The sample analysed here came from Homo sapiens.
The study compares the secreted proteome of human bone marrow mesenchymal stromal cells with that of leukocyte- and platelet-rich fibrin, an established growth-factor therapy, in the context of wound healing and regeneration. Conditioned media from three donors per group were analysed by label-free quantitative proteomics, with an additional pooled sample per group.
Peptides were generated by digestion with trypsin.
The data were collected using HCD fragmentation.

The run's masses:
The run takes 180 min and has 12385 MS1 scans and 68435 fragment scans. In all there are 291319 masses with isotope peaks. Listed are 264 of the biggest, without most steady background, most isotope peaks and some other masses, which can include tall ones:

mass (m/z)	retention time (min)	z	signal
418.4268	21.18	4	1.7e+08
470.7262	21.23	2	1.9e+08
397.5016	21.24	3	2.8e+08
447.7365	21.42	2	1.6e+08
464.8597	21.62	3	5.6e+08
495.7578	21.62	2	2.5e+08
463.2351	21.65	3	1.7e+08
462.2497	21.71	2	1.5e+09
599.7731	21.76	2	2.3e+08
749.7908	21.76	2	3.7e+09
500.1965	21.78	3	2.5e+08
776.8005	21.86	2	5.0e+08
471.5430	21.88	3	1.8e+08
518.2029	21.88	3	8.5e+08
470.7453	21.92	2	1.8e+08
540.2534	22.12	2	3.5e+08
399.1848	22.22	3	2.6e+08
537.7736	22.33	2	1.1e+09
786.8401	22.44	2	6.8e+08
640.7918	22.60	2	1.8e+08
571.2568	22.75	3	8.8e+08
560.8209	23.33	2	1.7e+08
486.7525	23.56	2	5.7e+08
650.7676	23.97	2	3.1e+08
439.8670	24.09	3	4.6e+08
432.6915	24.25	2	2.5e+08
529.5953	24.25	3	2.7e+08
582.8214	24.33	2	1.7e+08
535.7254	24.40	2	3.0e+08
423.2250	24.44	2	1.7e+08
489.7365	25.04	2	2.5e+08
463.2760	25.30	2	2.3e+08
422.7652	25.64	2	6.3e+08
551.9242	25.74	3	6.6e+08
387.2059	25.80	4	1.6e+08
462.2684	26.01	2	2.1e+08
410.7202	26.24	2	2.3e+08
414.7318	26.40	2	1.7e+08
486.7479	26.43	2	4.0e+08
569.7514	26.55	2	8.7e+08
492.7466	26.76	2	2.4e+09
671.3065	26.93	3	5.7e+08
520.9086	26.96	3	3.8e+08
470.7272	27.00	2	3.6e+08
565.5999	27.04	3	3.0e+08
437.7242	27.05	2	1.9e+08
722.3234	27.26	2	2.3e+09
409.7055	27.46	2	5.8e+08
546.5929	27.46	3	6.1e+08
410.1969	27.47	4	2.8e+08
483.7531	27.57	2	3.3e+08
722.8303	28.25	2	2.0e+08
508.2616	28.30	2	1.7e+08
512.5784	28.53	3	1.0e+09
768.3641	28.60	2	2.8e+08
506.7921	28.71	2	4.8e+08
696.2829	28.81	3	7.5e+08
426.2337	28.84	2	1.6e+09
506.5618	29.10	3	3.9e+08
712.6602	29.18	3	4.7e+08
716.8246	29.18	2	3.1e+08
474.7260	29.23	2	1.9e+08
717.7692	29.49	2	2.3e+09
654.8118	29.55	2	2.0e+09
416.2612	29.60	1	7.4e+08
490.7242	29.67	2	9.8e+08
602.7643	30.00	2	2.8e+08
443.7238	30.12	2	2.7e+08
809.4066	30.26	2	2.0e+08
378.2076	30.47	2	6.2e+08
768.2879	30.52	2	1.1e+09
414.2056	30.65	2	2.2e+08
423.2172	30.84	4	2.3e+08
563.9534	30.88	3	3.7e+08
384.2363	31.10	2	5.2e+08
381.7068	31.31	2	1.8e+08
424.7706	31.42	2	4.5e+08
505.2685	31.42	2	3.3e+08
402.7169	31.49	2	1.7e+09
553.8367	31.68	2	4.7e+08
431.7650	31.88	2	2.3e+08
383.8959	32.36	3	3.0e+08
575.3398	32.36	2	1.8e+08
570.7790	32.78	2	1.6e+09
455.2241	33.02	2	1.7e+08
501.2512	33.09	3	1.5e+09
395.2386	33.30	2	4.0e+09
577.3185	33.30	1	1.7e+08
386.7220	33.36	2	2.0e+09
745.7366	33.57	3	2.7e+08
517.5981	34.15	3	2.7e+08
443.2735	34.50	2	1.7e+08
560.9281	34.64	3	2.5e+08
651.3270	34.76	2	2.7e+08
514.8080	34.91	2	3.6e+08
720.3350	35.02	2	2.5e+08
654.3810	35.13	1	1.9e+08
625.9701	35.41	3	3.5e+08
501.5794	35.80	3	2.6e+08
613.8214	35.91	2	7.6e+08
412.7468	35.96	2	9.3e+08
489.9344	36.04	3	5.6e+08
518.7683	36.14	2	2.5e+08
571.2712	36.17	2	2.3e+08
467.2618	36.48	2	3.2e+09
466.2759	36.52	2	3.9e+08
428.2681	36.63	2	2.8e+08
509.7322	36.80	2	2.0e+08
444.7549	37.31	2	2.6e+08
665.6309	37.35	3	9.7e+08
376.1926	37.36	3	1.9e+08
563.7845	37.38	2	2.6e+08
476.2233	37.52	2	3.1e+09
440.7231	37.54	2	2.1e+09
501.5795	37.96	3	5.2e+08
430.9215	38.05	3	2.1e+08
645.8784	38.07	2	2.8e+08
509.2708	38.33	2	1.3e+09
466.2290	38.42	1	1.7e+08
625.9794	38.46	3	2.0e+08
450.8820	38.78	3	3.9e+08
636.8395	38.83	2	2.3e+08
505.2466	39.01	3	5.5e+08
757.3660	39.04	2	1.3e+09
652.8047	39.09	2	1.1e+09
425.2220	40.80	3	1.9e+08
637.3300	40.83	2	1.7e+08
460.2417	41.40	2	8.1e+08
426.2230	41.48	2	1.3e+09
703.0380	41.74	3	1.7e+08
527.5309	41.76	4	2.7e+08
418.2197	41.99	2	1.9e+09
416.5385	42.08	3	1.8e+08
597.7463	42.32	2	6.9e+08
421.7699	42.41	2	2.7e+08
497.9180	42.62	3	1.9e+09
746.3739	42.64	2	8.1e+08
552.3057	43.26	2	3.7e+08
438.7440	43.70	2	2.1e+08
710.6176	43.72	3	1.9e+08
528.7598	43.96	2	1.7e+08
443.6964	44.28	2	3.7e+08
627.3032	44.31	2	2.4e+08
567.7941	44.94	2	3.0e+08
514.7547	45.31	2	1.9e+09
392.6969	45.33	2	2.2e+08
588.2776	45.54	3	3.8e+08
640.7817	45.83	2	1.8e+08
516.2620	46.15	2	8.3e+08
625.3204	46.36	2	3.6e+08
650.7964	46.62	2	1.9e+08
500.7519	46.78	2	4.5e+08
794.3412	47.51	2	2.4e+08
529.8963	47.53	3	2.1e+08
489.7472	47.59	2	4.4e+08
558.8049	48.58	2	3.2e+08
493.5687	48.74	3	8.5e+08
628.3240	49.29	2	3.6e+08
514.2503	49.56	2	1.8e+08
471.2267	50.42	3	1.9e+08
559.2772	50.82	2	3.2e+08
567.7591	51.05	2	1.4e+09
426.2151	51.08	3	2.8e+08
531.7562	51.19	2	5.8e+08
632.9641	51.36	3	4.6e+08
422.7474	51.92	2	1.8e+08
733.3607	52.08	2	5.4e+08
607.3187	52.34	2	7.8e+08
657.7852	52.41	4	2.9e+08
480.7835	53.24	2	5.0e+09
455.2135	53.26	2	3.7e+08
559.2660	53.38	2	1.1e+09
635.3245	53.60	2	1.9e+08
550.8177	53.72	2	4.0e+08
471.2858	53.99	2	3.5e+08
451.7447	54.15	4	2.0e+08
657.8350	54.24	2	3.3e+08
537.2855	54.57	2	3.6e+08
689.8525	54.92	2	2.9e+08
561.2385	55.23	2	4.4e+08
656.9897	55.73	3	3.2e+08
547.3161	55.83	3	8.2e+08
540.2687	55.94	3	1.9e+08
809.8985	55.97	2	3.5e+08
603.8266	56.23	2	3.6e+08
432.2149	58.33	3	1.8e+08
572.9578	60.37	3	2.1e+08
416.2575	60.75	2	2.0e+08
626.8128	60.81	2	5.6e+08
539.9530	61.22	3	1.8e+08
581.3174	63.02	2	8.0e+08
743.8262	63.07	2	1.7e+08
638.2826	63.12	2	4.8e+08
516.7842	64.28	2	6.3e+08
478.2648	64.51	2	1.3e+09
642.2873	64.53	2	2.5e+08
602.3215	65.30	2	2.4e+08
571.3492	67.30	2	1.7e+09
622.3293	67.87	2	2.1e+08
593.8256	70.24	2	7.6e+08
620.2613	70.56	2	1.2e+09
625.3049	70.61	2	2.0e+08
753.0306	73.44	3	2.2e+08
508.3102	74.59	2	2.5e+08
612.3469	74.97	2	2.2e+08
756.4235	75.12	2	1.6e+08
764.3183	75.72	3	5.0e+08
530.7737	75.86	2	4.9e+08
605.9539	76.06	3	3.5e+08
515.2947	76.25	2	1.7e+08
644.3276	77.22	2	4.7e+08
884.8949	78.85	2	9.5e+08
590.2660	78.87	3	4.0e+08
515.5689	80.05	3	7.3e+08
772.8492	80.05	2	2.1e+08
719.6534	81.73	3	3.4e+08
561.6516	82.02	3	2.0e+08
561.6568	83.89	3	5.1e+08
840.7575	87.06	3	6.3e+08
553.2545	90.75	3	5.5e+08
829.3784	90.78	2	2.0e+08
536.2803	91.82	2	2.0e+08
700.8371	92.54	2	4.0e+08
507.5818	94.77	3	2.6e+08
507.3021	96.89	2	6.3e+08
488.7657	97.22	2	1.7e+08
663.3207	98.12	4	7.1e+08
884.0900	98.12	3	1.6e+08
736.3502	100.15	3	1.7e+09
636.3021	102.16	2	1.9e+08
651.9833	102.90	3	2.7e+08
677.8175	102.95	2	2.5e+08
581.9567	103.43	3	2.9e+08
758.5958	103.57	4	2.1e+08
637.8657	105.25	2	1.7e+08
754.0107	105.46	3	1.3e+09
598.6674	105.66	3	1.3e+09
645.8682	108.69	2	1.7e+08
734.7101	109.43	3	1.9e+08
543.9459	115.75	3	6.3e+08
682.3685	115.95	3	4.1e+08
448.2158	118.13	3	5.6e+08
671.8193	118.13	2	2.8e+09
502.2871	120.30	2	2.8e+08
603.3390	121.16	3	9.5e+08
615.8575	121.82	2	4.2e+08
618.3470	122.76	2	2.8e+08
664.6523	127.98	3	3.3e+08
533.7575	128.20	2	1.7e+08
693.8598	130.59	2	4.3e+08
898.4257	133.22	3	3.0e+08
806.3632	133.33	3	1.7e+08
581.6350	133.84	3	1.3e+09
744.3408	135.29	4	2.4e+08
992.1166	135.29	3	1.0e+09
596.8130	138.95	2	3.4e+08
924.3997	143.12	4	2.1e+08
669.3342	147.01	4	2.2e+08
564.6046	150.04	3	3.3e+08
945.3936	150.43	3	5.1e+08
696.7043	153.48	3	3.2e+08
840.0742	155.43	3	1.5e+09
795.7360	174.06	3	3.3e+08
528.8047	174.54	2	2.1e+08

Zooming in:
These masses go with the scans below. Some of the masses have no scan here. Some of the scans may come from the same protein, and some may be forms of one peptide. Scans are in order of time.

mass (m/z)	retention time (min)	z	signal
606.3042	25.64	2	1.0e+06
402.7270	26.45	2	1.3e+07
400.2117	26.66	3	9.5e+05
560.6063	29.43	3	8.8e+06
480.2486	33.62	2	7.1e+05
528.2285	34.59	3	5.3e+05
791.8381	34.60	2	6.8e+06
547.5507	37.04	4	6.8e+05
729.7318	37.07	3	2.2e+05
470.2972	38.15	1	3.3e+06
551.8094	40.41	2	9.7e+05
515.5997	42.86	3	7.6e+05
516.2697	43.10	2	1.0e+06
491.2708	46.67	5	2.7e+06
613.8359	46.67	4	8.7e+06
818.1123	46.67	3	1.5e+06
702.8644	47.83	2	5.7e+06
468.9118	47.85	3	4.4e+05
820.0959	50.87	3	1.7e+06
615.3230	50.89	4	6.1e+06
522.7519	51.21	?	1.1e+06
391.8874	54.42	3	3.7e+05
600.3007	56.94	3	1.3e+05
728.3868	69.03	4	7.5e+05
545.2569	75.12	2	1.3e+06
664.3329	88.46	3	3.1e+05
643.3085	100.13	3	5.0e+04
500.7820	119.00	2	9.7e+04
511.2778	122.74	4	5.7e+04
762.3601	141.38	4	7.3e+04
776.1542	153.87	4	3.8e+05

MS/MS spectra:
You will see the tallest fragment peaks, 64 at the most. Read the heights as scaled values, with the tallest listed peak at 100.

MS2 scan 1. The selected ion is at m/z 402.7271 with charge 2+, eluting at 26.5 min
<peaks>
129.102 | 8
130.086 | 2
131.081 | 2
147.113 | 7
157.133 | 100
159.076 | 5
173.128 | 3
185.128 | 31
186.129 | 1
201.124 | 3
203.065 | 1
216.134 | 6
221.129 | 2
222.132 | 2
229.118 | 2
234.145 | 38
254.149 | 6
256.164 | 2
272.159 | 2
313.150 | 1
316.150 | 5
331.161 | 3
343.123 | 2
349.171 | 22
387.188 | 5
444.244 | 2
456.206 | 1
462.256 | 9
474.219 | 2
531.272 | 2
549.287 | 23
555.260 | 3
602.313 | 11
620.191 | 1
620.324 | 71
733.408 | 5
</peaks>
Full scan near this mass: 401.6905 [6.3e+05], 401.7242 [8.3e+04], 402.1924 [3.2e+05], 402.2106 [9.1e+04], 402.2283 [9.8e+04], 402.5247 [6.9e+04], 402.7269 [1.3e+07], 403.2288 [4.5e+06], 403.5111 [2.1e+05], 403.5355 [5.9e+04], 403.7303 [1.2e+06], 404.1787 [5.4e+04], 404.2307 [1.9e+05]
Sequence: ALASIDSK [99%]
Protein: Vinculin (VCL, P18206)
Explained peaks: y1-H2O 129.102 | y1-NH3 130.086 | int AS-CO 131.081 | y1 147.113 | a2 157.133 | int AS 159.076 | int SI-CO 173.128 | b2 185.128 | b2 M+1 186.129 | int SI 201.124 | int DS 203.065 | y2-H2O 216.134 | int ID 229.118 | y2 234.145 | int LAS-H2O 254.149 | b3 256.164 | int LAS 272.159 | int SID 316.150 | y3-H2O 331.161 | y3 349.171 | int ASID 387.188 | y4-H2O 444.244 | y4 462.256 | y5-H2O 531.272 | y5 549.287 | y6-H2O 602.313 | y6 620.324 | y7 733.408

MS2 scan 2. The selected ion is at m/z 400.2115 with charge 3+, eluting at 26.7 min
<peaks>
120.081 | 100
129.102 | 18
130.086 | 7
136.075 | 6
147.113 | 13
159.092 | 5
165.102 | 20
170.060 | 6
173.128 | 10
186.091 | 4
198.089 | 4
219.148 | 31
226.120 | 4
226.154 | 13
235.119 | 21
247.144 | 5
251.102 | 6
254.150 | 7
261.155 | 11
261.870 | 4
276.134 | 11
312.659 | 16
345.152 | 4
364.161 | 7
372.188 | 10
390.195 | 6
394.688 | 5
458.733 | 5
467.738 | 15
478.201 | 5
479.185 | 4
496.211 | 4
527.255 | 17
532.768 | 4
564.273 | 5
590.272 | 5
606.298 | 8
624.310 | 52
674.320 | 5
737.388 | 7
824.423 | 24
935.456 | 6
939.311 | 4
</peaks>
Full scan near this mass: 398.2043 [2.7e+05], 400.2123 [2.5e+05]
Sequence: VFQSLPHENK [99%]
Protein: Cystatin-B (CSTB, P04080)
Explained peaks: imm(F) 120.081 | y1-H2O 129.102 | y1-NH3 130.086 | y1 147.113 | a2 219.148 | int PH 235.119 | b2 247.144 | y2 261.155 | int FQ 276.134 | y5++ 312.659 | int PHE 364.161 | y3-H2O 372.188 | y3 390.195 | y8-H2O++ 467.738 | int PHEN 478.201 | y4 527.255 | y5-H2O 606.298 | y5 624.310 | y6 737.388 | y7 824.423 | y8-NH3 935.456

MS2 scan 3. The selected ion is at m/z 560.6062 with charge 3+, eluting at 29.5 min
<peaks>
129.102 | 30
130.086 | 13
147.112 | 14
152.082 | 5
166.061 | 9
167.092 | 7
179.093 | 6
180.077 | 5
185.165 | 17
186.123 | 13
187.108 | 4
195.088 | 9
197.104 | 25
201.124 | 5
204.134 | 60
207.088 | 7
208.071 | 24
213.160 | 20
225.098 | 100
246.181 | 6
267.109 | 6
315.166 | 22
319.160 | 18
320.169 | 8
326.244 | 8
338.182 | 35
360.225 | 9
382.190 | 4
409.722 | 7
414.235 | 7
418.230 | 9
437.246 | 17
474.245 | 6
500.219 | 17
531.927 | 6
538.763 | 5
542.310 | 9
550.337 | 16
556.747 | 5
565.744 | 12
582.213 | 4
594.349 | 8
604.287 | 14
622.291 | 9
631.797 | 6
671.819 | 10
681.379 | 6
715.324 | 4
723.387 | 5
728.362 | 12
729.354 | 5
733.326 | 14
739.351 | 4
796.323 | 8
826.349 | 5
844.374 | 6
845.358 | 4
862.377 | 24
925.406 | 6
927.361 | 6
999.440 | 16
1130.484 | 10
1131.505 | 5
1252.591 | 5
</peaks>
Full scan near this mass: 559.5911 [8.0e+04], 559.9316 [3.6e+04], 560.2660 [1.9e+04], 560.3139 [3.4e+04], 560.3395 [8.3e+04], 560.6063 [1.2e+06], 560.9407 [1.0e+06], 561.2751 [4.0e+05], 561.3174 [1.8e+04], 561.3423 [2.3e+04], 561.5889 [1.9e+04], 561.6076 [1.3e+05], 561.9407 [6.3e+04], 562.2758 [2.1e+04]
Sequence: SHLVIMHEEGEVDGK [99%]
Protein: Vinculin (VCL, P18206)
Explained peaks: y1-H2O 129.102 | y1-NH3 130.086 | y1 147.112 | int LV-CO 185.165 | y2-H2O 186.123 | y2-NH3 187.108 | a2 197.104 | y2 204.134 | b2-H2O 207.088 | int LV 213.160 | b2 225.098 | int HE 267.109 | y3 319.160 | b3-H2O 320.169 | int LVI 326.244 | b3 338.182 | int IMH 382.190 | b7++ 409.722 | y4 418.230 | b4 437.246 | b8++ 474.245 | y9++ 500.219 | b9++ 538.763 | b5 550.337 | y10-H2O++ 556.747 | y10++ 565.744 | y6 604.287 | y11++ 622.291 | b11++ 631.797 | y12++ 671.819 | b6 681.379 | y7-H2O 715.324 | y13++ 728.362 | y7 733.326 | y8-H2O 844.374 | y8-NH3 845.358 | y8 862.377 | y9 999.440 | y10 1130.484

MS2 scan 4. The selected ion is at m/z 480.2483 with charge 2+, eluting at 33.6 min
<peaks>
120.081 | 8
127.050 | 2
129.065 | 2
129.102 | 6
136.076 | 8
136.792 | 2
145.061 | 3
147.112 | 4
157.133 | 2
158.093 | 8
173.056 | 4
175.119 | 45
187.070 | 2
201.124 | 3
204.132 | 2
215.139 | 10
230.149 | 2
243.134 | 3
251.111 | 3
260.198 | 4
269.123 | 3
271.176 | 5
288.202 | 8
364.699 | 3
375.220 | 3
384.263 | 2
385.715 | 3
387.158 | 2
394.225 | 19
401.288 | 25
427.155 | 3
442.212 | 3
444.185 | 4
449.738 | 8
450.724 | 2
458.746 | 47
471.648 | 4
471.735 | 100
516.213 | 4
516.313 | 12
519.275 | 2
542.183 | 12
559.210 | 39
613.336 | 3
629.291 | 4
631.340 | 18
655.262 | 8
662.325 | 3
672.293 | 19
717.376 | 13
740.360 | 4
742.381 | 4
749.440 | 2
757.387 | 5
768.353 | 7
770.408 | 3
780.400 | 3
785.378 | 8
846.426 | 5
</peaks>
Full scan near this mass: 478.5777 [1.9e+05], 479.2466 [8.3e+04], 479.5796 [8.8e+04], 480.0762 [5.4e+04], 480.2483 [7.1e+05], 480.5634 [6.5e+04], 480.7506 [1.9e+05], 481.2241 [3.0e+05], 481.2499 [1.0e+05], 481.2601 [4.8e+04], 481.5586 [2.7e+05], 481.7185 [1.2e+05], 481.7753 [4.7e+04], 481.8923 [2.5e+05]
Sequence: (carb)-ERDDILR [85%] or something else [15%]
Protein: Vinculin (VCL, P18206)
Explained peaks: a1 145.061 | y1-NH3 158.093 | b1 173.056 | y1 175.119 | y2-NH3 271.176 | y2 288.202 | y3-NH3 384.263 | y6-NH3++ 385.715 | y6++ 394.225 | y3 401.288 | b3-NH3 427.155 | b3 444.185 | precursor-NH3++ 471.735 | y4 516.313 | b4-NH3 542.183 | b4 559.210 | y5 631.340 | b5-NH3 655.262 | b5 672.293 | a6 757.387 | b6-NH3 768.353 | y6-NH3 770.408 | b6 785.378

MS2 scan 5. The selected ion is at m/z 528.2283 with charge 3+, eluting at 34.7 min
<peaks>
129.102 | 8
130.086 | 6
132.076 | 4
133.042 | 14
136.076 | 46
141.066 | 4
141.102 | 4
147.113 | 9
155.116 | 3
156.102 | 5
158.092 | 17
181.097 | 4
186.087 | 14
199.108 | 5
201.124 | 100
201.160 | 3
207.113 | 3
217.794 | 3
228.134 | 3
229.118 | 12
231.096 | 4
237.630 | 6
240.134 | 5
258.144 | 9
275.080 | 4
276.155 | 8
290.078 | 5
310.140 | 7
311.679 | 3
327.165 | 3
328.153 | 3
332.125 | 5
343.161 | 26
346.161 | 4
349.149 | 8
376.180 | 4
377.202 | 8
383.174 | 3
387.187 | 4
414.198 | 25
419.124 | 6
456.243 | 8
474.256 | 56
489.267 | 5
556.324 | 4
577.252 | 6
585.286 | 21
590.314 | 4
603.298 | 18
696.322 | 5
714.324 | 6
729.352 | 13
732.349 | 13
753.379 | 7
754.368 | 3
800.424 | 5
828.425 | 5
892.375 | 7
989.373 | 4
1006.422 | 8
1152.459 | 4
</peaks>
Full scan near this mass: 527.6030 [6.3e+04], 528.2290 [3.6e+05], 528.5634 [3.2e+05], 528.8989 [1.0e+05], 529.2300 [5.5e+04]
Sequence: DINAYNC(cam)EEPTEK [99%]
Protein: Peroxiredoxin-6 (PRDX6, P30041)
Explained peaks: y1-H2O 129.102 | y1-NH3 130.086 | imm(C(cam)) 133.042 | imm(Y) 136.076 | y1 147.113 | int NA-CO 158.092 | int PT-H2O 181.097 | int NA 186.087 | int PT 199.108 | a2 201.124 | int IN 228.134 | b2 229.118 | int TE 231.096 | y4++ 237.630 | y2-H2O 258.144 | int NC(cam) 275.080 | y2 276.155 | int C(cam)E 290.078 | int EPT-H2O 310.140 | int EPT 328.153 | b3 343.161 | int NAY 349.149 | y3 377.202 | b4 414.198 | int C(cam)EE 419.124 | y4-H2O 456.243 | y4 474.256 | y5-H2O 585.286 | y5 603.298 | y6-H2O 714.324 | y7 892.375 | y8 1006.422 | y9-NH3 1152.459

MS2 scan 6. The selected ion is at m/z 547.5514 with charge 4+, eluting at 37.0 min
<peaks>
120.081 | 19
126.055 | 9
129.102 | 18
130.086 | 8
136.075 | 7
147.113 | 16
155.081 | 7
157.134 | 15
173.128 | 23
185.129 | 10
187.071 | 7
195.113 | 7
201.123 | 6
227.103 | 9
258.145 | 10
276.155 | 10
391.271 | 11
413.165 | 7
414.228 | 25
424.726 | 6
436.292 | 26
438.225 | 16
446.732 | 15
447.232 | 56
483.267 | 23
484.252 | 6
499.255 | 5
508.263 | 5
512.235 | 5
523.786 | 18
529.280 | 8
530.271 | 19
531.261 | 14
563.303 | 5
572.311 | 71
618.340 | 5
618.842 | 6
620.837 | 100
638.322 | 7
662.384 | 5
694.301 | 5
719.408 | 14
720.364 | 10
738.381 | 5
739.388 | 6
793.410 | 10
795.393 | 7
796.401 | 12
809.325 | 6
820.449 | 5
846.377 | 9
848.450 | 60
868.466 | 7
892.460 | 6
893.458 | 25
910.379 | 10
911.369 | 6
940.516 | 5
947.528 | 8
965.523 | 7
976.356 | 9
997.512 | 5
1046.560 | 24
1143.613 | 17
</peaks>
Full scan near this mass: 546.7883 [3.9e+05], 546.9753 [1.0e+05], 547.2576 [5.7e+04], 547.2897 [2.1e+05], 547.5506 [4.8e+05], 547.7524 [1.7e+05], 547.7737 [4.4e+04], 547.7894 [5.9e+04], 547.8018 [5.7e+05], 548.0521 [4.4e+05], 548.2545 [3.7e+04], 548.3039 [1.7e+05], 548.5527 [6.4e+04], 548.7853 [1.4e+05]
Sequence: KPPLPEGEVPPPRPPPPEEK [99%]
Protein: Vinculin (VCL, P18206)
Explained peaks: y1-H2O 129.102 | y1-NH3 130.086 | y1 147.113 | int EG 187.071 | int PP 195.113 | int PE 227.103 | y2-H2O 258.145 | y2 276.155 | int PEGE 413.165 | y11+++ 414.228 | b8++ 424.726 | b4 436.292 | int PEGEV 512.235 | y9++ 523.786 | y10-H2O++ 563.303 | y10++ 572.311 | y11++ 620.837 | b6 662.384 | b7 719.408 | y7 793.410 | b8 848.450 | b9 947.528 | y9 1046.560 | y10 1143.613

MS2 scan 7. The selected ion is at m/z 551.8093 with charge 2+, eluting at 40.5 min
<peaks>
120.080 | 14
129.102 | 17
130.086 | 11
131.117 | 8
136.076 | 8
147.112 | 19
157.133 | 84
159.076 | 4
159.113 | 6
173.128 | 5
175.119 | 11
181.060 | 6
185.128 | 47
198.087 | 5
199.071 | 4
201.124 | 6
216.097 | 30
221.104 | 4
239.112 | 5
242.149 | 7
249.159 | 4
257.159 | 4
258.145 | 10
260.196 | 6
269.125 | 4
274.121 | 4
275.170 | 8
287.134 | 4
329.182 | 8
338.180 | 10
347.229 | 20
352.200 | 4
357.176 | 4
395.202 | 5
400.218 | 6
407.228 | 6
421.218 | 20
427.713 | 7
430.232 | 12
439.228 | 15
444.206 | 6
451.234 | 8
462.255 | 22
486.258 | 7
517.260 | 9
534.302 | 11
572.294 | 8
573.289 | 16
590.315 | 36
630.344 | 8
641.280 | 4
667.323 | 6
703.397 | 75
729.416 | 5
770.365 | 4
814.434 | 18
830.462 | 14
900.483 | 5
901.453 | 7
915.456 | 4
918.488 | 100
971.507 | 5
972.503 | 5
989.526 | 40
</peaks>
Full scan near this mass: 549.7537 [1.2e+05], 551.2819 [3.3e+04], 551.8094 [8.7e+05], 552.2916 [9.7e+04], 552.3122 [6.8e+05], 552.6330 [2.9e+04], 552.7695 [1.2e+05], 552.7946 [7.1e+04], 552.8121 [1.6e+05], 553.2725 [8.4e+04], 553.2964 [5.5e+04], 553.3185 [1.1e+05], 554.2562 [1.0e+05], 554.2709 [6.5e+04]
Sequence: LASQLQDSLK [99%]
Protein: Vinculin (VCL, P18206)
Explained peaks: y1-H2O 129.102 | y1-NH3 130.086 | y1 147.112 | a2 157.133 | int AS 159.076 | int SL-CO 173.128 | b2 185.128 | int SQ-H2O 198.087 | int SL 201.124 | int SQ 216.097 | int QL 242.149 | y2 260.196 | int ASQ-H2O 269.125 | int ASQ 287.134 | int SQL 329.182 | y3 347.229 | y6++ 352.200 | int LQD 357.176 | b4 400.218 | y7-H2O++ 407.228 | int LQDS 444.206 | y8-NH3++ 451.234 | y4 462.255 | y9-H2O++ 486.258 | y5-NH3 573.289 | y5 590.315 | y6 703.397 | y7-NH3 814.434 | y8-H2O 900.483 | y8-NH3 901.453 | y8 918.488 | y9-H2O 971.507 | y9-NH3 972.503 | y9 989.526

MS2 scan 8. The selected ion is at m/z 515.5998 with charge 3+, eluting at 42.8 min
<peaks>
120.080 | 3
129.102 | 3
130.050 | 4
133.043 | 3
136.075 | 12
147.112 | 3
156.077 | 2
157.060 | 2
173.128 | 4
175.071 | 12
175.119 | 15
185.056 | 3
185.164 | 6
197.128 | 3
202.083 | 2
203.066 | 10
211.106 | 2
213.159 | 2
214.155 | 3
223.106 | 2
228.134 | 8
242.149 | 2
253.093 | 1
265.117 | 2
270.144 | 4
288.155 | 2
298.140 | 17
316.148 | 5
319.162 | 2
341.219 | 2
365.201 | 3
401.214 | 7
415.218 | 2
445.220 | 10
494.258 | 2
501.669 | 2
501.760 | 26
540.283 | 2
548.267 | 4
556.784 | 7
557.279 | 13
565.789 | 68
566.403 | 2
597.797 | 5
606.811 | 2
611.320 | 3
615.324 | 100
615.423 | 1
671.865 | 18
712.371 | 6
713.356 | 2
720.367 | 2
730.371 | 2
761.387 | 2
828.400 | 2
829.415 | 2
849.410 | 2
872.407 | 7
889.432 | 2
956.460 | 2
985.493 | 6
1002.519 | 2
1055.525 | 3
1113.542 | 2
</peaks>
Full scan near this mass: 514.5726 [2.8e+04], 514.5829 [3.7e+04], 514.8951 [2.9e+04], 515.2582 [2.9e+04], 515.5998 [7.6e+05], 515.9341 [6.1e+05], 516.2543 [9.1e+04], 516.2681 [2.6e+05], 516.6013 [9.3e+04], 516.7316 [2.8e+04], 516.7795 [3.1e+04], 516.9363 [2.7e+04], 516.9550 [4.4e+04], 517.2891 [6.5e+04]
Sequence: DSIVQLC(cam)TARPER [99%]
Protein: cAMP-dependent protein kinase type I-alpha regulatory subunit (PRKAR1A, P10644)
Explained peaks: imm(C(cam)) 133.043 | a2 175.071 | y1 175.119 | b2-H2O 185.056 | int IV-CO 185.164 | b2 203.066 | int IV 213.159 | int QL-CO 214.155 | int VQ 228.134 | int QL 242.149 | a3 288.155 | b3-H2O 298.140 | b3 316.148 | int IVQ 341.219 | y6++ 365.201 | y3 401.214 | b4 415.218 | y7++ 445.220 | y8++ 501.760 | y4-NH3 540.283 | y9-H2O++ 556.784 | y9-NH3++ 557.279 | y9++ 565.789 | y10-NH3++ 606.811 | y5-NH3 611.320 | y10++ 615.324 | y11++ 671.865 | y6-NH3 712.371 | y7-NH3 872.407 | y7 889.432 | y8-NH3 985.493 | y8 1002.519 | y9-NH3 1113.542

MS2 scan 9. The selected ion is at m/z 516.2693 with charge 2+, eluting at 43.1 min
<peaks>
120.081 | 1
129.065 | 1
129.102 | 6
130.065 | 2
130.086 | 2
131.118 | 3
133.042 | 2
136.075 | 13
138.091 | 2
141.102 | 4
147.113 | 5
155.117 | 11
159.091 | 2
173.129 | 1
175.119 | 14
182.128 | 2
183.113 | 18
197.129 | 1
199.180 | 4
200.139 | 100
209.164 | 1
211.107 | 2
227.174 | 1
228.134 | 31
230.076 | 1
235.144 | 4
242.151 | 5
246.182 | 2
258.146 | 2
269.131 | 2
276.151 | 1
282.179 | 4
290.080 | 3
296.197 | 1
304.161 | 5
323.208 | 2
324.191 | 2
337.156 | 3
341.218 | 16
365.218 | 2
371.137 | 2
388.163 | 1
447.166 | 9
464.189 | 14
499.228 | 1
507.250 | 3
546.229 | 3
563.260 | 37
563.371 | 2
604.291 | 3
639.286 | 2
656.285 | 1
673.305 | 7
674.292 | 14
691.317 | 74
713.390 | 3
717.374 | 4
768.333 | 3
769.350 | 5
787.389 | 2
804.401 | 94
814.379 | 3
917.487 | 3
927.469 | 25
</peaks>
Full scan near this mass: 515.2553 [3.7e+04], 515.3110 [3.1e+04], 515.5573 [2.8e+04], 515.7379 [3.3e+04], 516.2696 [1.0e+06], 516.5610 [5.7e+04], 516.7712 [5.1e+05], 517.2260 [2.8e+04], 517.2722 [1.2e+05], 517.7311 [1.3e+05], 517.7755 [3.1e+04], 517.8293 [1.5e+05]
Sequence: NLLQVC(cam)ER [99%]
Protein: Vinculin (VCL, P18206)
Explained peaks: imm(C(cam)) 133.042 | y1 175.119 | int LL-CO 199.180 | a2 200.139 | b2-NH3 211.107 | int LL 227.174 | b2 228.134 | int LQ 242.151 | int C(cam)E 290.080 | y2 304.161 | b3-H2O 323.208 | b3-NH3 324.191 | y5-H2O++ 337.156 | b3 341.218 | int QVC(cam) 388.163 | y3-NH3 447.166 | y3 464.189 | y4-NH3 546.229 | y4 563.260 | y5-H2O 673.305 | y5-NH3 674.292 | y5 691.317 | y6 804.401 | y7 917.487

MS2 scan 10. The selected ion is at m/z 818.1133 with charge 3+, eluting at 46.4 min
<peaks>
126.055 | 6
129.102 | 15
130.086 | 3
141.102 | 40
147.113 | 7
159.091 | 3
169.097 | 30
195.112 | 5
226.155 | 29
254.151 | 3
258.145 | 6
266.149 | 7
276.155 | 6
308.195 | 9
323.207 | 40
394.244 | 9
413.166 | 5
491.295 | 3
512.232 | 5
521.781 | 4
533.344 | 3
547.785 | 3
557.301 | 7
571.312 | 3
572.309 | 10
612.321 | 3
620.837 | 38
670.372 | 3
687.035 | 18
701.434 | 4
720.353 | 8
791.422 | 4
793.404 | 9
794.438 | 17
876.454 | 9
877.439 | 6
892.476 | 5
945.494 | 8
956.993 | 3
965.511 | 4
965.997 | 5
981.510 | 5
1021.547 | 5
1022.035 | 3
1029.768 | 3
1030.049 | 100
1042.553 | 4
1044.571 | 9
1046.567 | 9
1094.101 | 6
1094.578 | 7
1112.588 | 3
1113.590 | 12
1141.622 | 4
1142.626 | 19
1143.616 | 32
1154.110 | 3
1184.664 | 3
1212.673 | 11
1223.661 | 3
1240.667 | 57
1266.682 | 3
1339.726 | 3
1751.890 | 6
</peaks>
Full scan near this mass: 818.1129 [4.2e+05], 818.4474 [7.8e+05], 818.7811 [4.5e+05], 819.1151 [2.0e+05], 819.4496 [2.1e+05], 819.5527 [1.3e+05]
Against scan 6, the neutral mass is about 265.14 Da heavier. The peaks in common include that scan's y1, y2, y7, y9, y10, y10++ and y11++. Shifted by that mass, divided by the ion's charge: scan 6's b4 to 701.434 (b7 here), b8 to 1113.590 (b11 here), b8++ to 557.301 (b11++ here), b9 to 1212.673 (b12 here).
Sequence: APPKPPLPEGEVPPPRPPPPEEK [99%]
Protein: Vinculin (VCL, P18206)
Explained peaks: y1-H2O 129.102 | y1-NH3 130.086 | a2 141.102 | y1 147.113 | b2 169.097 | int PP 195.112 | int PK 226.155 | y2-H2O 258.145 | b3 266.149 | y2 276.155 | int PPL 308.195 | int PPK 323.207 | b4 394.244 | int PEGE 413.166 | b5 491.295 | int PEGEV 512.232 | int PKPPL 533.344 | b11++ 557.301 | y10++ 572.309 | y11-NH3++ 612.321 | y11++ 620.837 | y12++ 670.372 | b7 701.434 | y7 793.404 | y22+++ 794.438 | y16++ 876.454 | y18++ 981.510 | y19-NH3++ 1021.547 | y19++ 1030.049 | y9 1046.567 | y20++ 1094.101 | b11 1113.590 | y21++ 1142.626 | y10 1143.616 | a12 1184.664 | b12 1212.673 | y11 1240.667 | y12 1339.726 | y16 1751.890

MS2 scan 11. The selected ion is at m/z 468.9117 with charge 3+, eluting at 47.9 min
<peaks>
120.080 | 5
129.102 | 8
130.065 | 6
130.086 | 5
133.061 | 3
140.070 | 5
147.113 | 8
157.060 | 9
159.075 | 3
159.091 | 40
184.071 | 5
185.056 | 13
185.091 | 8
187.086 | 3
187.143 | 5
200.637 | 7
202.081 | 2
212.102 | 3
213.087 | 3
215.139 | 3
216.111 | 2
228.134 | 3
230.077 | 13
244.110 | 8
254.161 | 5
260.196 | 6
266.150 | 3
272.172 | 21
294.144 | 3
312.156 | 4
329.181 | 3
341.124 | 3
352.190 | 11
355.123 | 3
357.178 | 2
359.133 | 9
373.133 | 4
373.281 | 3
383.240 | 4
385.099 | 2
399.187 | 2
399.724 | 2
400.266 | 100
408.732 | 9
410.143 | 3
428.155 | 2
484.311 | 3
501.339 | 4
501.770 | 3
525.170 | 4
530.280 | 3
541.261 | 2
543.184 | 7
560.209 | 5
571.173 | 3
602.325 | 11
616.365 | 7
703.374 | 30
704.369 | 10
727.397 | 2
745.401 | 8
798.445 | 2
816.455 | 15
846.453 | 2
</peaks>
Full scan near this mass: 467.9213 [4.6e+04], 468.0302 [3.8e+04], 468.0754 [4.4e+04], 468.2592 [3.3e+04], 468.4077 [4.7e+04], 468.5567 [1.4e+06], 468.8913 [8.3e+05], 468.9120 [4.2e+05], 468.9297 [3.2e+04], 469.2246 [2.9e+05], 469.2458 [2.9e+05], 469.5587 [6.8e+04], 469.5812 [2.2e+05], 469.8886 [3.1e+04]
Sequence: ETVQTTEDQILK [90%]
Protein: Vinculin (VCL, P18206)
Explained peaks: y1-H2O 129.102 | y1-NH3 130.086 | y1 147.113 | y3++ 187.143 | b2-H2O 213.087 | y2 260.196 | b3-H2O 312.156 | y3 373.281 | y4-NH3 484.311 | y4 501.339 | b5-H2O 541.261 | y5 616.365 | y6-H2O 727.397 | y6 745.401 | y7 846.453
Likely co-fragmented peptide: DNDGWLTSDPRK/3 at m/z 468.56, with b2 230.077 | y3 400.266 | y5 602.325 | y6 703.374 | y7 816.455

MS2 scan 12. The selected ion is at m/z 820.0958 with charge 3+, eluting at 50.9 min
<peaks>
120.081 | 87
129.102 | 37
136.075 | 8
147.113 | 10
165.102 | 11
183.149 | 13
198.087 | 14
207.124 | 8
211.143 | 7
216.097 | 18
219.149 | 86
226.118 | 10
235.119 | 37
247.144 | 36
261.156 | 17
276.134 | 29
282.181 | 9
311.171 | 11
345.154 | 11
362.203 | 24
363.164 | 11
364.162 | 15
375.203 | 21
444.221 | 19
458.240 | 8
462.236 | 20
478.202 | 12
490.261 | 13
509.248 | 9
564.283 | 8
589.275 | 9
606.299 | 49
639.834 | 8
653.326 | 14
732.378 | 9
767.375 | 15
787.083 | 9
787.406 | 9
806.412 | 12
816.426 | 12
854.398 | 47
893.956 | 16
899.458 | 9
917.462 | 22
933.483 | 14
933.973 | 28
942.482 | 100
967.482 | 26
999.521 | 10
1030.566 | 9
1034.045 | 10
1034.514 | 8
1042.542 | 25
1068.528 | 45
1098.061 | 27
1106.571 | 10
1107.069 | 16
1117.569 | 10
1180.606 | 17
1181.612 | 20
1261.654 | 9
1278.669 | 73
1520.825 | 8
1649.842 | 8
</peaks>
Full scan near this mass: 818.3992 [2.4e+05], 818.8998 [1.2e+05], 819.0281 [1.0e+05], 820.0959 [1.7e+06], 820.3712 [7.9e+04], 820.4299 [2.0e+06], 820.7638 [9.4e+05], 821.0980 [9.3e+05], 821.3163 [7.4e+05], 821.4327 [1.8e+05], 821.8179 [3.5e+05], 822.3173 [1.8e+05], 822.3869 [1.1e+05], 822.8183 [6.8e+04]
Relative to scan 2, this peptide measures about 1259.65 Da heavier. Recurring here: scan 2's b2, y1 and y2. Shifted by that mass, divided by the ion's charge: that scan's y3 to 1649.842 (y14 here), y5++ to 942.482 (y16++ here).
Sequence: VFQSLPHENKPLTLSNYQTNK [99%]
Protein: Cystatin-B (CSTB, P04080)
Explained peaks: imm(F) 120.081 | y1-H2O 129.102 | imm(Y) 136.075 | y1 147.113 | int LP-CO 183.149 | int QS-H2O 198.087 | int PH-CO 207.124 | int LP 211.143 | int QS 216.097 | a2 219.149 | int PH 235.119 | b2 247.144 | y2 261.156 | int FQ 276.134 | int FQS-H2O 345.154 | y3 362.203 | int FQS 363.164 | int PHE 364.162 | b3 375.203 | b4-H2O 444.221 | b4 462.236 | int PHEN 478.202 | y4 490.261 | int HENK 509.248 | int PHENK 606.299 | y11++ 639.834 | y5 653.326 | y6 767.375 | y14-H2O++ 816.426 | y7 854.398 | y15++ 893.956 | y16-H2O++ 933.483 | y16-NH3++ 933.973 | y16++ 942.482 | y8 967.482 | b9-H2O 1034.514 | y18++ 1042.542 | y9 1068.528 | y19-NH3++ 1098.061 | y19++ 1106.571 | y19++ M+1 1107.069 | b10 1180.606 | y10 1181.612 | y11 1278.669 | y14 1649.842

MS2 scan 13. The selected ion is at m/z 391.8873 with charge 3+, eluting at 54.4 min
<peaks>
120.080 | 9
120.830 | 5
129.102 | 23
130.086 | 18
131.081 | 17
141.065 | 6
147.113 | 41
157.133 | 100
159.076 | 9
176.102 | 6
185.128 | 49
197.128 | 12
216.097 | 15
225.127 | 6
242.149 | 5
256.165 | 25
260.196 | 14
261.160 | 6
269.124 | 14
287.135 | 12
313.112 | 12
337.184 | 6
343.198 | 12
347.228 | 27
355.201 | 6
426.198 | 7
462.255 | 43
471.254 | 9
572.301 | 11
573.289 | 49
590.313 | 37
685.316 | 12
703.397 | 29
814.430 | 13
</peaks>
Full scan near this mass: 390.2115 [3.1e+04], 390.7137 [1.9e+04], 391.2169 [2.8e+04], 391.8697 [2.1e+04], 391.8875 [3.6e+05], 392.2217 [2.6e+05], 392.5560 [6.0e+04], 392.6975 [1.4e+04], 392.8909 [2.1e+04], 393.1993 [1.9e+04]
Against scan 7, the neutral mass is about 71.04 Da heavier. Recurring here: that scan's y1, y2, y3, y4, y5 and y6. Shifted by that mass: that scan's b2 to 256.165 (b3 here), b4 to 471.254 (b5 here).
Sequence: ALASQLQDSLK [99%]
Protein: Vinculin (VCL, P18206)
Explained peaks: y1-H2O 129.102 | y1-NH3 130.086 | int AS-CO 131.081 | int AS-H2O 141.065 | y1 147.113 | a2 157.133 | int AS 159.076 | b2 185.128 | int SQ 216.097 | int QL 242.149 | b3 256.165 | y2 260.196 | int ASQ-H2O 269.124 | int ASQ 287.135 | b4 343.198 | y3 347.228 | y4 462.255 | b5 471.254 | y5-H2O 572.301 | y5-NH3 573.289 | y5 590.313 | y6 703.397 | y7-NH3 814.430

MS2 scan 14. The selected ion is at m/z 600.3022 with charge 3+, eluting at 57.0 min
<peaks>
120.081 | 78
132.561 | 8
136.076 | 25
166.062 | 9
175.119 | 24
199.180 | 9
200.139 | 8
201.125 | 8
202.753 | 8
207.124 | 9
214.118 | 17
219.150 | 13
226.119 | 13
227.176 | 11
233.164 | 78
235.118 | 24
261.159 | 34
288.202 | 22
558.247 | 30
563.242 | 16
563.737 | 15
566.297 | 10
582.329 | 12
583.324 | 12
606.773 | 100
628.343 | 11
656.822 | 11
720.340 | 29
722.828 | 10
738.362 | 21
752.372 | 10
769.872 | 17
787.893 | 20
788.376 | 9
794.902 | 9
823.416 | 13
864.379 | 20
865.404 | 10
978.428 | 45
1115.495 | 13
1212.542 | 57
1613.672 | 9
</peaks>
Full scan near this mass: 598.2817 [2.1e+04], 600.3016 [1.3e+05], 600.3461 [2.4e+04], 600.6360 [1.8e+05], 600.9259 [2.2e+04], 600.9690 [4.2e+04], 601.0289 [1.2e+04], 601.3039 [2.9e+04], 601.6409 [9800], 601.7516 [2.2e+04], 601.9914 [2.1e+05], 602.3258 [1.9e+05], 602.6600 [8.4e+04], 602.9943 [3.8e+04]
Sequence: IFVGGIPHNC(cam)GETELR [99%]
Protein: DAZ-associated protein 1 (DAZAP1, Q96EP5)
Explained peaks: imm(F) 120.081 | y1 175.119 | int PH-CO 207.124 | int VGG 214.118 | a2 233.164 | int PH 235.118 | b2 261.159 | y2 288.202 | y9++ 558.247 | y10++ 606.773 | y13++ 720.340 | y14++ 769.872 | y7 864.379 | y8 978.428 | y9 1115.495 | y10 1212.542

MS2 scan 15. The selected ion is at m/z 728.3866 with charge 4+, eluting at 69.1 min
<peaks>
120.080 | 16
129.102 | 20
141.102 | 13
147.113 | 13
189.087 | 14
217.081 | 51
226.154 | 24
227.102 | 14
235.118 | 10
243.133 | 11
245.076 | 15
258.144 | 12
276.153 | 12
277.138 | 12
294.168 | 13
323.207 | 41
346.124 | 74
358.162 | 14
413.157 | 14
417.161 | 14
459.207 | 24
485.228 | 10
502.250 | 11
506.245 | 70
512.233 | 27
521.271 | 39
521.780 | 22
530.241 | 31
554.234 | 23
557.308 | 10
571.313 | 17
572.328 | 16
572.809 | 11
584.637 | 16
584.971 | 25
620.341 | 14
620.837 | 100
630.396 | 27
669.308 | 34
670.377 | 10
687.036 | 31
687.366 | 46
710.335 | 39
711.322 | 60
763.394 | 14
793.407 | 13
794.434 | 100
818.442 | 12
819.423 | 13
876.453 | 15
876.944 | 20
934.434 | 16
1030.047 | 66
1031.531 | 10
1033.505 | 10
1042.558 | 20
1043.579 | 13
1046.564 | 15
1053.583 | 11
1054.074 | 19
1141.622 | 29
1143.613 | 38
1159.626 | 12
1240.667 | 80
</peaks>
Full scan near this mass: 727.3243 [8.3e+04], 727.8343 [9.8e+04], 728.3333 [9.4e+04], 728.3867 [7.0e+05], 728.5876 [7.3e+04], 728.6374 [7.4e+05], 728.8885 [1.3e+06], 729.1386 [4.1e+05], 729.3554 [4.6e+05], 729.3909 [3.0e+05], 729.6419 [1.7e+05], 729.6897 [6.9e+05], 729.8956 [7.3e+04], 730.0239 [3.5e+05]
Compared with scan 10, this peptide measures about 458.20 Da heavier. Shared peaks include scan 10's y7, y10, y11, y11++, y12++, y16++, y19++ and y22+++. Moved by the same mass: that scan's b7 to 1159.626 (b11 here).
Sequence: TDELAPPKPPLPEGEVPPPRPPPPEEK [99%]
Protein: Vinculin (VCL, P18206)
Explained peaks: y1-H2O 129.102 | y1 147.113 | a2 189.087 | b2 217.081 | int PK 226.154 | int PE 227.102 | int EL 243.133 | int DE 245.076 | y2-H2O 258.144 | y2 276.153 | int PPK 323.207 | b3 346.124 | int DEL 358.162 | b4 459.207 | y4-NH3 485.228 | y4 502.250 | b5-H2O 512.233 | b5 530.241 | b11-H2O++ 571.313 | y16+++ 584.637 | y16+++ M+1 584.971 | b12-NH3++ 620.341 | y11++ 620.837 | int PPKPPL 630.396 | y12++ 670.377 | y19+++ 687.036 | y19+++ M+1 687.366 | y7 793.407 | y22+++ 794.434 | y16++ 876.453 | y19++ 1030.047 | b11-H2O 1141.622 | y10 1143.613 | b11 1159.626 | y11 1240.667

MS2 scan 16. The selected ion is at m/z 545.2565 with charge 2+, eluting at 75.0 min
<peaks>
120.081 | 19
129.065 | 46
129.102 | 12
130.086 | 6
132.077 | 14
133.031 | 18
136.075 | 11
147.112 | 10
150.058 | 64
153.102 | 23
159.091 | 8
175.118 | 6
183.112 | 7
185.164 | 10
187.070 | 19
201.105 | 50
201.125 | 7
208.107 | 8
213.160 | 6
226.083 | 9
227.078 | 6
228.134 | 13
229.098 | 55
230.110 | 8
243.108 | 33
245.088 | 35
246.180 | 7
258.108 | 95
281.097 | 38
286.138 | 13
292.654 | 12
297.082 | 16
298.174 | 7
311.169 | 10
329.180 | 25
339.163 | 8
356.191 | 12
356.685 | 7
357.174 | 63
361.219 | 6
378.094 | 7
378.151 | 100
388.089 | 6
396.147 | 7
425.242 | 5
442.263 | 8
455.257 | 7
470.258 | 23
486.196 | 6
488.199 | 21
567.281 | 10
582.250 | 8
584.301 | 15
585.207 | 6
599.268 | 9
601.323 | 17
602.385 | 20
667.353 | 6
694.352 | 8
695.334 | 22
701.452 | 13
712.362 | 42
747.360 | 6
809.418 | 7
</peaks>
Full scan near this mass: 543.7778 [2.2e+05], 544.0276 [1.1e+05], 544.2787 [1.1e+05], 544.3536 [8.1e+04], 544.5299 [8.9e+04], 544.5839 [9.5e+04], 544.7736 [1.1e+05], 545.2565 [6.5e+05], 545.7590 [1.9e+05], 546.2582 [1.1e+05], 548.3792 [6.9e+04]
Sequence: AGEVINQPMM [99%]
Protein: Vinculin (VCL, P18206)
Explained peaks: b2 129.065 | y1 150.058 | int VI-CO 185.164 | int GE 187.070 | int PM-CO 201.105 | int VI 213.160 | int IN 228.134 | int PM 229.098 | a3 230.110 | int NQ 243.108 | b3 258.108 | y2 281.097 | int GEV 286.138 | a4 329.180 | b4-H2O 339.163 | int INQ 356.191 | b4 357.174 | y3 378.151 | a5 442.263 | int VINQ 455.257 | b5 470.258 | y4-H2O 488.199 | b6-NH3 567.281 | b6 584.301 | b7-H2O 694.352 | b7-NH3 695.334 | b7 712.362 | b8 809.418

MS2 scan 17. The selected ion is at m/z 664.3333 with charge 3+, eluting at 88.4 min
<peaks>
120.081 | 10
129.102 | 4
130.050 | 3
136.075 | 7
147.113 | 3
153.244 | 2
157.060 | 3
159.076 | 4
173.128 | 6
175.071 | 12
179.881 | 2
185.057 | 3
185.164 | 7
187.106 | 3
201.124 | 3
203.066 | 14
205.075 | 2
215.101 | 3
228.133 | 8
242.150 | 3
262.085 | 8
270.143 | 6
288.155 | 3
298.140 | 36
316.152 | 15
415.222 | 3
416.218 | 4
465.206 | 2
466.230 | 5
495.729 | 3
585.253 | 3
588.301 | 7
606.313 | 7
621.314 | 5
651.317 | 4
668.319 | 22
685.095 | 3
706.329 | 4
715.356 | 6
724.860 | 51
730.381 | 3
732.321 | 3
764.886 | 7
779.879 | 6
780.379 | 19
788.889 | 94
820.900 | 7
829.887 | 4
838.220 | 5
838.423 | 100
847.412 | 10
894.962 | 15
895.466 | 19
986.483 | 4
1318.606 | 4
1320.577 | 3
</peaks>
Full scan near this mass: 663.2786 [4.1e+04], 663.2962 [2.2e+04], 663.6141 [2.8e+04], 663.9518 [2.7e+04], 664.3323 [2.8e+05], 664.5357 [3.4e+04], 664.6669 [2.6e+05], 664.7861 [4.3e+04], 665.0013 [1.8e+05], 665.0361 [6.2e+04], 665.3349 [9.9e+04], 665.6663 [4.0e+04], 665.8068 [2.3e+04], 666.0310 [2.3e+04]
Relative to scan 8, this peptide measures about 446.20 Da heavier. Shared peaks include that scan's b2, b3 and b4. Shifted by that mass, divided by the ion's charge: scan 8's y1 to 621.314 (y5 here), y3 to 847.412 (y7 here), y6++ to 588.301 (y10++ here), y7++ to 668.319 (y11++ here), y8++ to 724.860 (y12++ here).
Sequence: DSIVQLC(cam)TARPERPMAF [99%]
Protein: cAMP-dependent protein kinase type I-alpha regulatory subunit (PRKAR1A, P10644)
Explained peaks: imm(F) 120.081 | int SI-CO 173.128 | a2 175.071 | b2-H2O 185.057 | int SI 201.124 | b2 203.066 | int VQ 228.133 | int QL 242.150 | int C(cam)T 262.085 | a3 288.155 | b3-H2O 298.140 | b3 316.152 | b4 415.222 | y10++ 588.301 | y5 621.314 | y11++ 668.319 | y12++ 724.860 | y13-H2O++ 779.879 | y13-NH3++ 780.379 | y13++ 788.889 | y14++ 838.423 | y7 847.412 | y15++ 894.962 | y15++ M+1 895.466 | y8-NH3 986.483 | y11-NH3 1318.606

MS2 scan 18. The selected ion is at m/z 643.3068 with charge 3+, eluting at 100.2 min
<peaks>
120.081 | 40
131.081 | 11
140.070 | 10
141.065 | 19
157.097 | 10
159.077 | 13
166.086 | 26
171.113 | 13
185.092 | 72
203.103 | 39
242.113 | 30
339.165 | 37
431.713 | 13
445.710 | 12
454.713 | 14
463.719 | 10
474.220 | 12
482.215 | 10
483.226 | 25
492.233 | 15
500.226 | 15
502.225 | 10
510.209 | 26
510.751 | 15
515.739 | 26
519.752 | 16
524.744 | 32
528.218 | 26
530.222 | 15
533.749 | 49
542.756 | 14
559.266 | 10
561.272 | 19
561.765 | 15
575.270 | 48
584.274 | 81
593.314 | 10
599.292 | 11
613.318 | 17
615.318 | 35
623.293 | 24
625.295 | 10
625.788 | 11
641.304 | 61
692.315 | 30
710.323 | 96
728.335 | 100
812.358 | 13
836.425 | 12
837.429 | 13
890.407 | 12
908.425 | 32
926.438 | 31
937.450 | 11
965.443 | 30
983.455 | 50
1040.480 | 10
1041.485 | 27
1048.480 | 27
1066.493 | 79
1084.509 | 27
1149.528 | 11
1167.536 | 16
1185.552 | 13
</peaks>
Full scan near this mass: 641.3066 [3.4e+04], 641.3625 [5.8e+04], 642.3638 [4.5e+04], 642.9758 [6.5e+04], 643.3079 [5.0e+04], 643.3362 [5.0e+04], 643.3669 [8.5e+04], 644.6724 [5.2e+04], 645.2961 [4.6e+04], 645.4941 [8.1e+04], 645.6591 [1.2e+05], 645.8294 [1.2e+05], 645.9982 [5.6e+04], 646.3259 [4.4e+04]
Sequence: none found

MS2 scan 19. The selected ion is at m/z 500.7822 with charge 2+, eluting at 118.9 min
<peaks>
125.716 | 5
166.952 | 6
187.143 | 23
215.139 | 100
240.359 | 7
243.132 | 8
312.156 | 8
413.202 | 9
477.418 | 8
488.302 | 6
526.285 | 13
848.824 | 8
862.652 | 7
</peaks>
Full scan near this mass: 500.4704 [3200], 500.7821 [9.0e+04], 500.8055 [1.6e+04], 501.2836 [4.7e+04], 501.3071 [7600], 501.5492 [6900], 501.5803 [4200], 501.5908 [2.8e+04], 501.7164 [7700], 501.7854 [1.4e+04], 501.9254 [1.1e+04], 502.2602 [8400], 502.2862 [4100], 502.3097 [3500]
Sequence: TIESILEPV [60%] or something else [40%]
Protein: Vinculin (VCL, P18206), if the peptide is right
Explained peaks: a2 187.143 | b2 215.139 | int IE 243.132 | b4-H2O 413.202 | b5-H2O 526.285

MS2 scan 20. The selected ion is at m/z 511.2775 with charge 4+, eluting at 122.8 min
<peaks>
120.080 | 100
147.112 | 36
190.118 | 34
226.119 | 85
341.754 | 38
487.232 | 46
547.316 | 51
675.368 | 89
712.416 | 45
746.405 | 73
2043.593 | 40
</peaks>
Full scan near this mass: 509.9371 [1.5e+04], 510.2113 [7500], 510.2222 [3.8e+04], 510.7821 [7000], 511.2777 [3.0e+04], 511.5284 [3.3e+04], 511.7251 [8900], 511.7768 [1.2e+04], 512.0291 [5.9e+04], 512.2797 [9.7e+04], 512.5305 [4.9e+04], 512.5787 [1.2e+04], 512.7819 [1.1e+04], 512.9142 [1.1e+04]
Sequence: VAMANIQPQMLVAGATSIAR [60%] or something else [40%]
Protein: Vinculin (VCL, P18206), if the peptide is right
Explained peaks: int QP 226.119 | b5 487.232 | y5 547.316 | y7 675.368 | y8 746.405

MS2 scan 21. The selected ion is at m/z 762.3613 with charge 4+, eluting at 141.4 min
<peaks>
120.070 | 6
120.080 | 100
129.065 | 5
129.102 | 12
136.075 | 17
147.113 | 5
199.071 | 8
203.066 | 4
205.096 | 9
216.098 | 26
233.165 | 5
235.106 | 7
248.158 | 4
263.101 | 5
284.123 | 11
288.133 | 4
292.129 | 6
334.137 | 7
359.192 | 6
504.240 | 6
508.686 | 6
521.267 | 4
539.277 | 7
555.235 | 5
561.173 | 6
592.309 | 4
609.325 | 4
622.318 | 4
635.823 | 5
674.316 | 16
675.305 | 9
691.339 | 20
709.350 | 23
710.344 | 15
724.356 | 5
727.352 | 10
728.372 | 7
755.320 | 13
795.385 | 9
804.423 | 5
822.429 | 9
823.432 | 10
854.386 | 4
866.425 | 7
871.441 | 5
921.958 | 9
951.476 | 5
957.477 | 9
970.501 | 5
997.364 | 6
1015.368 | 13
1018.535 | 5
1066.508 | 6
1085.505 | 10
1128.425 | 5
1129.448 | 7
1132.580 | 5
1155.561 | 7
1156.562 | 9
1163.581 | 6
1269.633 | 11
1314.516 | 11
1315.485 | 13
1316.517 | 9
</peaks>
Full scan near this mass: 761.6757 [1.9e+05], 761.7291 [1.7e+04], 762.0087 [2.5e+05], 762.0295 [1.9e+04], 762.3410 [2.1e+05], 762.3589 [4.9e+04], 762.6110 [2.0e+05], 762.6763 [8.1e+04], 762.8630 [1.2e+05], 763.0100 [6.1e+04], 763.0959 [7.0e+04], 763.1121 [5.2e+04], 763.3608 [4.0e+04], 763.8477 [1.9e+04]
Sequence: TNISDEESEQATEMLVHNAQNLMQSVK [90%]
Protein: Vinculin (VCL, P18206)
Explained peaks: y1-H2O 129.102 | y1 147.113 | b2-NH3 199.071 | b2 216.098 | y5 592.309 | y19+++ 724.356 | y15++ 871.441 | y16++ 921.958 | y17++ 957.477 | y9 1018.535 | y10 1132.580 | y11 1269.633

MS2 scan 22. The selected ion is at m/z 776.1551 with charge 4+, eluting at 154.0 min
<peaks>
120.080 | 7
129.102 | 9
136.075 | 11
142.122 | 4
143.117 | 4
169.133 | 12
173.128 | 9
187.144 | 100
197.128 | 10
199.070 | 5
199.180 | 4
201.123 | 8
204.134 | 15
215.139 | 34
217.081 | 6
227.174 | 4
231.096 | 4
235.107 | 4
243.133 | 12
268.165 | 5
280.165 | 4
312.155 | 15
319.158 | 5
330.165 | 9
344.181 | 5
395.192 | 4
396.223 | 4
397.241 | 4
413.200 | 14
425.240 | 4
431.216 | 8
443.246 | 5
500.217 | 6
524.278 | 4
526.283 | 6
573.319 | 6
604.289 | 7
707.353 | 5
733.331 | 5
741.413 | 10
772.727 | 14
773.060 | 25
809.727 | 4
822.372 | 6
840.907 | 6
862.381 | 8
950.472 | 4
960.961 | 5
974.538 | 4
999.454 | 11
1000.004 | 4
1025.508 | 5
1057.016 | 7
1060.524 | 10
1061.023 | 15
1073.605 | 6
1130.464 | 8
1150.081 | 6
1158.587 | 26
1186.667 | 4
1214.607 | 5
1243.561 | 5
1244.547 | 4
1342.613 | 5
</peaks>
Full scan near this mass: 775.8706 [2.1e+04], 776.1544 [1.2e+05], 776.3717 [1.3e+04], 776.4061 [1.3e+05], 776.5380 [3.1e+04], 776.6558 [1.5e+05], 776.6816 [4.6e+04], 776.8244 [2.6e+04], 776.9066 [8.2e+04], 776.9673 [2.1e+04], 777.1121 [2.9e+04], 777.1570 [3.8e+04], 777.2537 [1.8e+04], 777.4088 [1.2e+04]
Relative to scan 3, the neutral mass is about 1421.79 Da heavier. The peaks in common include that scan's y2, y3, y6, y7, y8, y9, y9++ and y10.
Sequence: TIESILEPVAQQISHLVIMHEEGEVDGK [99%]
Protein: Vinculin (VCL, P18206)
Explained peaks: y1-H2O 129.102 | int SI-CO 173.128 | a2 187.144 | b2-H2O 197.128 | int ES-H2O 199.070 | int IL-CO 199.180 | int SI 201.123 | y2 204.134 | b2 215.139 | int ES 217.081 | int IL 227.174 | int IE 243.133 | int PVA 268.165 | int IES-H2O 312.155 | y3 319.158 | int IES 330.165 | b3 344.181 | int PVAQ 396.223 | b4-H2O 413.200 | b4 431.216 | int IESI 443.246 | y9++ 500.217 | int PVAQQ 524.278 | b5-H2O 526.283 | y6 604.289 | y19+++ 707.353 | y7 733.331 | y21+++ 772.727 | y21+++ M+1 773.060 | y8 862.381 | y17++ 960.961 | y9 999.454 | y19++ 1060.524 | y19++ M+1 1061.023 | y10 1130.464 | y21-NH3++ 1150.081 | y21++ 1158.587 | y22-NH3++ 1214.607 | y11 1243.561 | y12 1342.613

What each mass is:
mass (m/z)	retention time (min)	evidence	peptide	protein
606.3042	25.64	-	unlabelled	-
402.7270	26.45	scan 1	ALASIDSK	VCL
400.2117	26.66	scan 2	VFQSLPHENK	CSTB
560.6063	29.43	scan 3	SHLVIMHEEGEVDGK	VCL
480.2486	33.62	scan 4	(carb)-ERDDILR	VCL
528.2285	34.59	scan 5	DINAYNC(cam)EEPTEK	PRDX6
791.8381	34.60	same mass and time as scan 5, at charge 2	DINAYNC(cam)EEPTEK	PRDX6
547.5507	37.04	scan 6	KPPLPEGEVPPPRPPPPEEK	VCL
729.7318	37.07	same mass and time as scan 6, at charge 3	KPPLPEGEVPPPRPPPPEEK	VCL
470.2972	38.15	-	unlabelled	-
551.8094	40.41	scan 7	LASQLQDSLK	VCL
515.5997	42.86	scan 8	DSIVQLC(cam)TARPER	PRKAR1A
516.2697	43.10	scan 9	NLLQVC(cam)ER	VCL
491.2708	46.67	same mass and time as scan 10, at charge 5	APPKPPLPEGEVPPPRPPPPEEK	VCL
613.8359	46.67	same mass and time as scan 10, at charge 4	APPKPPLPEGEVPPPRPPPPEEK	VCL
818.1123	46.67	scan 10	APPKPPLPEGEVPPPRPPPPEEK	VCL
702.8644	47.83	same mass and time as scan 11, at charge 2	ETVQTTEDQILK	VCL
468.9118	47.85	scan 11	ETVQTTEDQILK	VCL
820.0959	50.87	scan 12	VFQSLPHENKPLTLSNYQTNK	CSTB
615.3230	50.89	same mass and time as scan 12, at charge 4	VFQSLPHENKPLTLSNYQTNK	CSTB
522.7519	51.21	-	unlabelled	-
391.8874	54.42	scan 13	ALASQLQDSLK	VCL
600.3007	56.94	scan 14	IFVGGIPHNC(cam)GETELR	DAZAP1
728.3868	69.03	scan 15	TDELAPPKPPLPEGEVPPPRPPPPEEK	VCL
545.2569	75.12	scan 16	AGEVINQPMM	VCL
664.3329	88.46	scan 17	DSIVQLC(cam)TARPERPMAF	PRKAR1A
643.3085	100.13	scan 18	unlabelled	-
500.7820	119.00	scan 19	TIESILEPV (uncertain)	VCL, if the peptide is right
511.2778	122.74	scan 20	VAMANIQPQMLVAGATSIAR (uncertain)	VCL, if the peptide is right
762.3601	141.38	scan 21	TNISDEESEQATEMLVHNAQNLMQSVK	VCL
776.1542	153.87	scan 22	TIESILEPVAQQISHLVIMHEEGEVDGK	VCL

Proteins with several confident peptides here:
- Scans 1, 3, 4, 6, 7, 9, 10, 11, 13, 15, 16, 21 and 22: 13 peptides of Vinculin (VCL, P18206). These scans cover residues 8-35, 60-71, 269-276, 427-433, 571-581, 855-881, 890-899, 1048-1055 and 1077-1103 of its 1134 residues. Scans 19 and 20 may belong here too.
- Scans 2 and 12: 2 peptides of Cystatin-B (CSTB, P04080). These scans cover residues 69-89 of its 98 residues.
- Scans 8 and 17: 2 peptides of cAMP-dependent protein kinase type I-alpha regulatory subunit (PRKAR1A, P10644). These scans cover residues 33-49 of its 381 residues.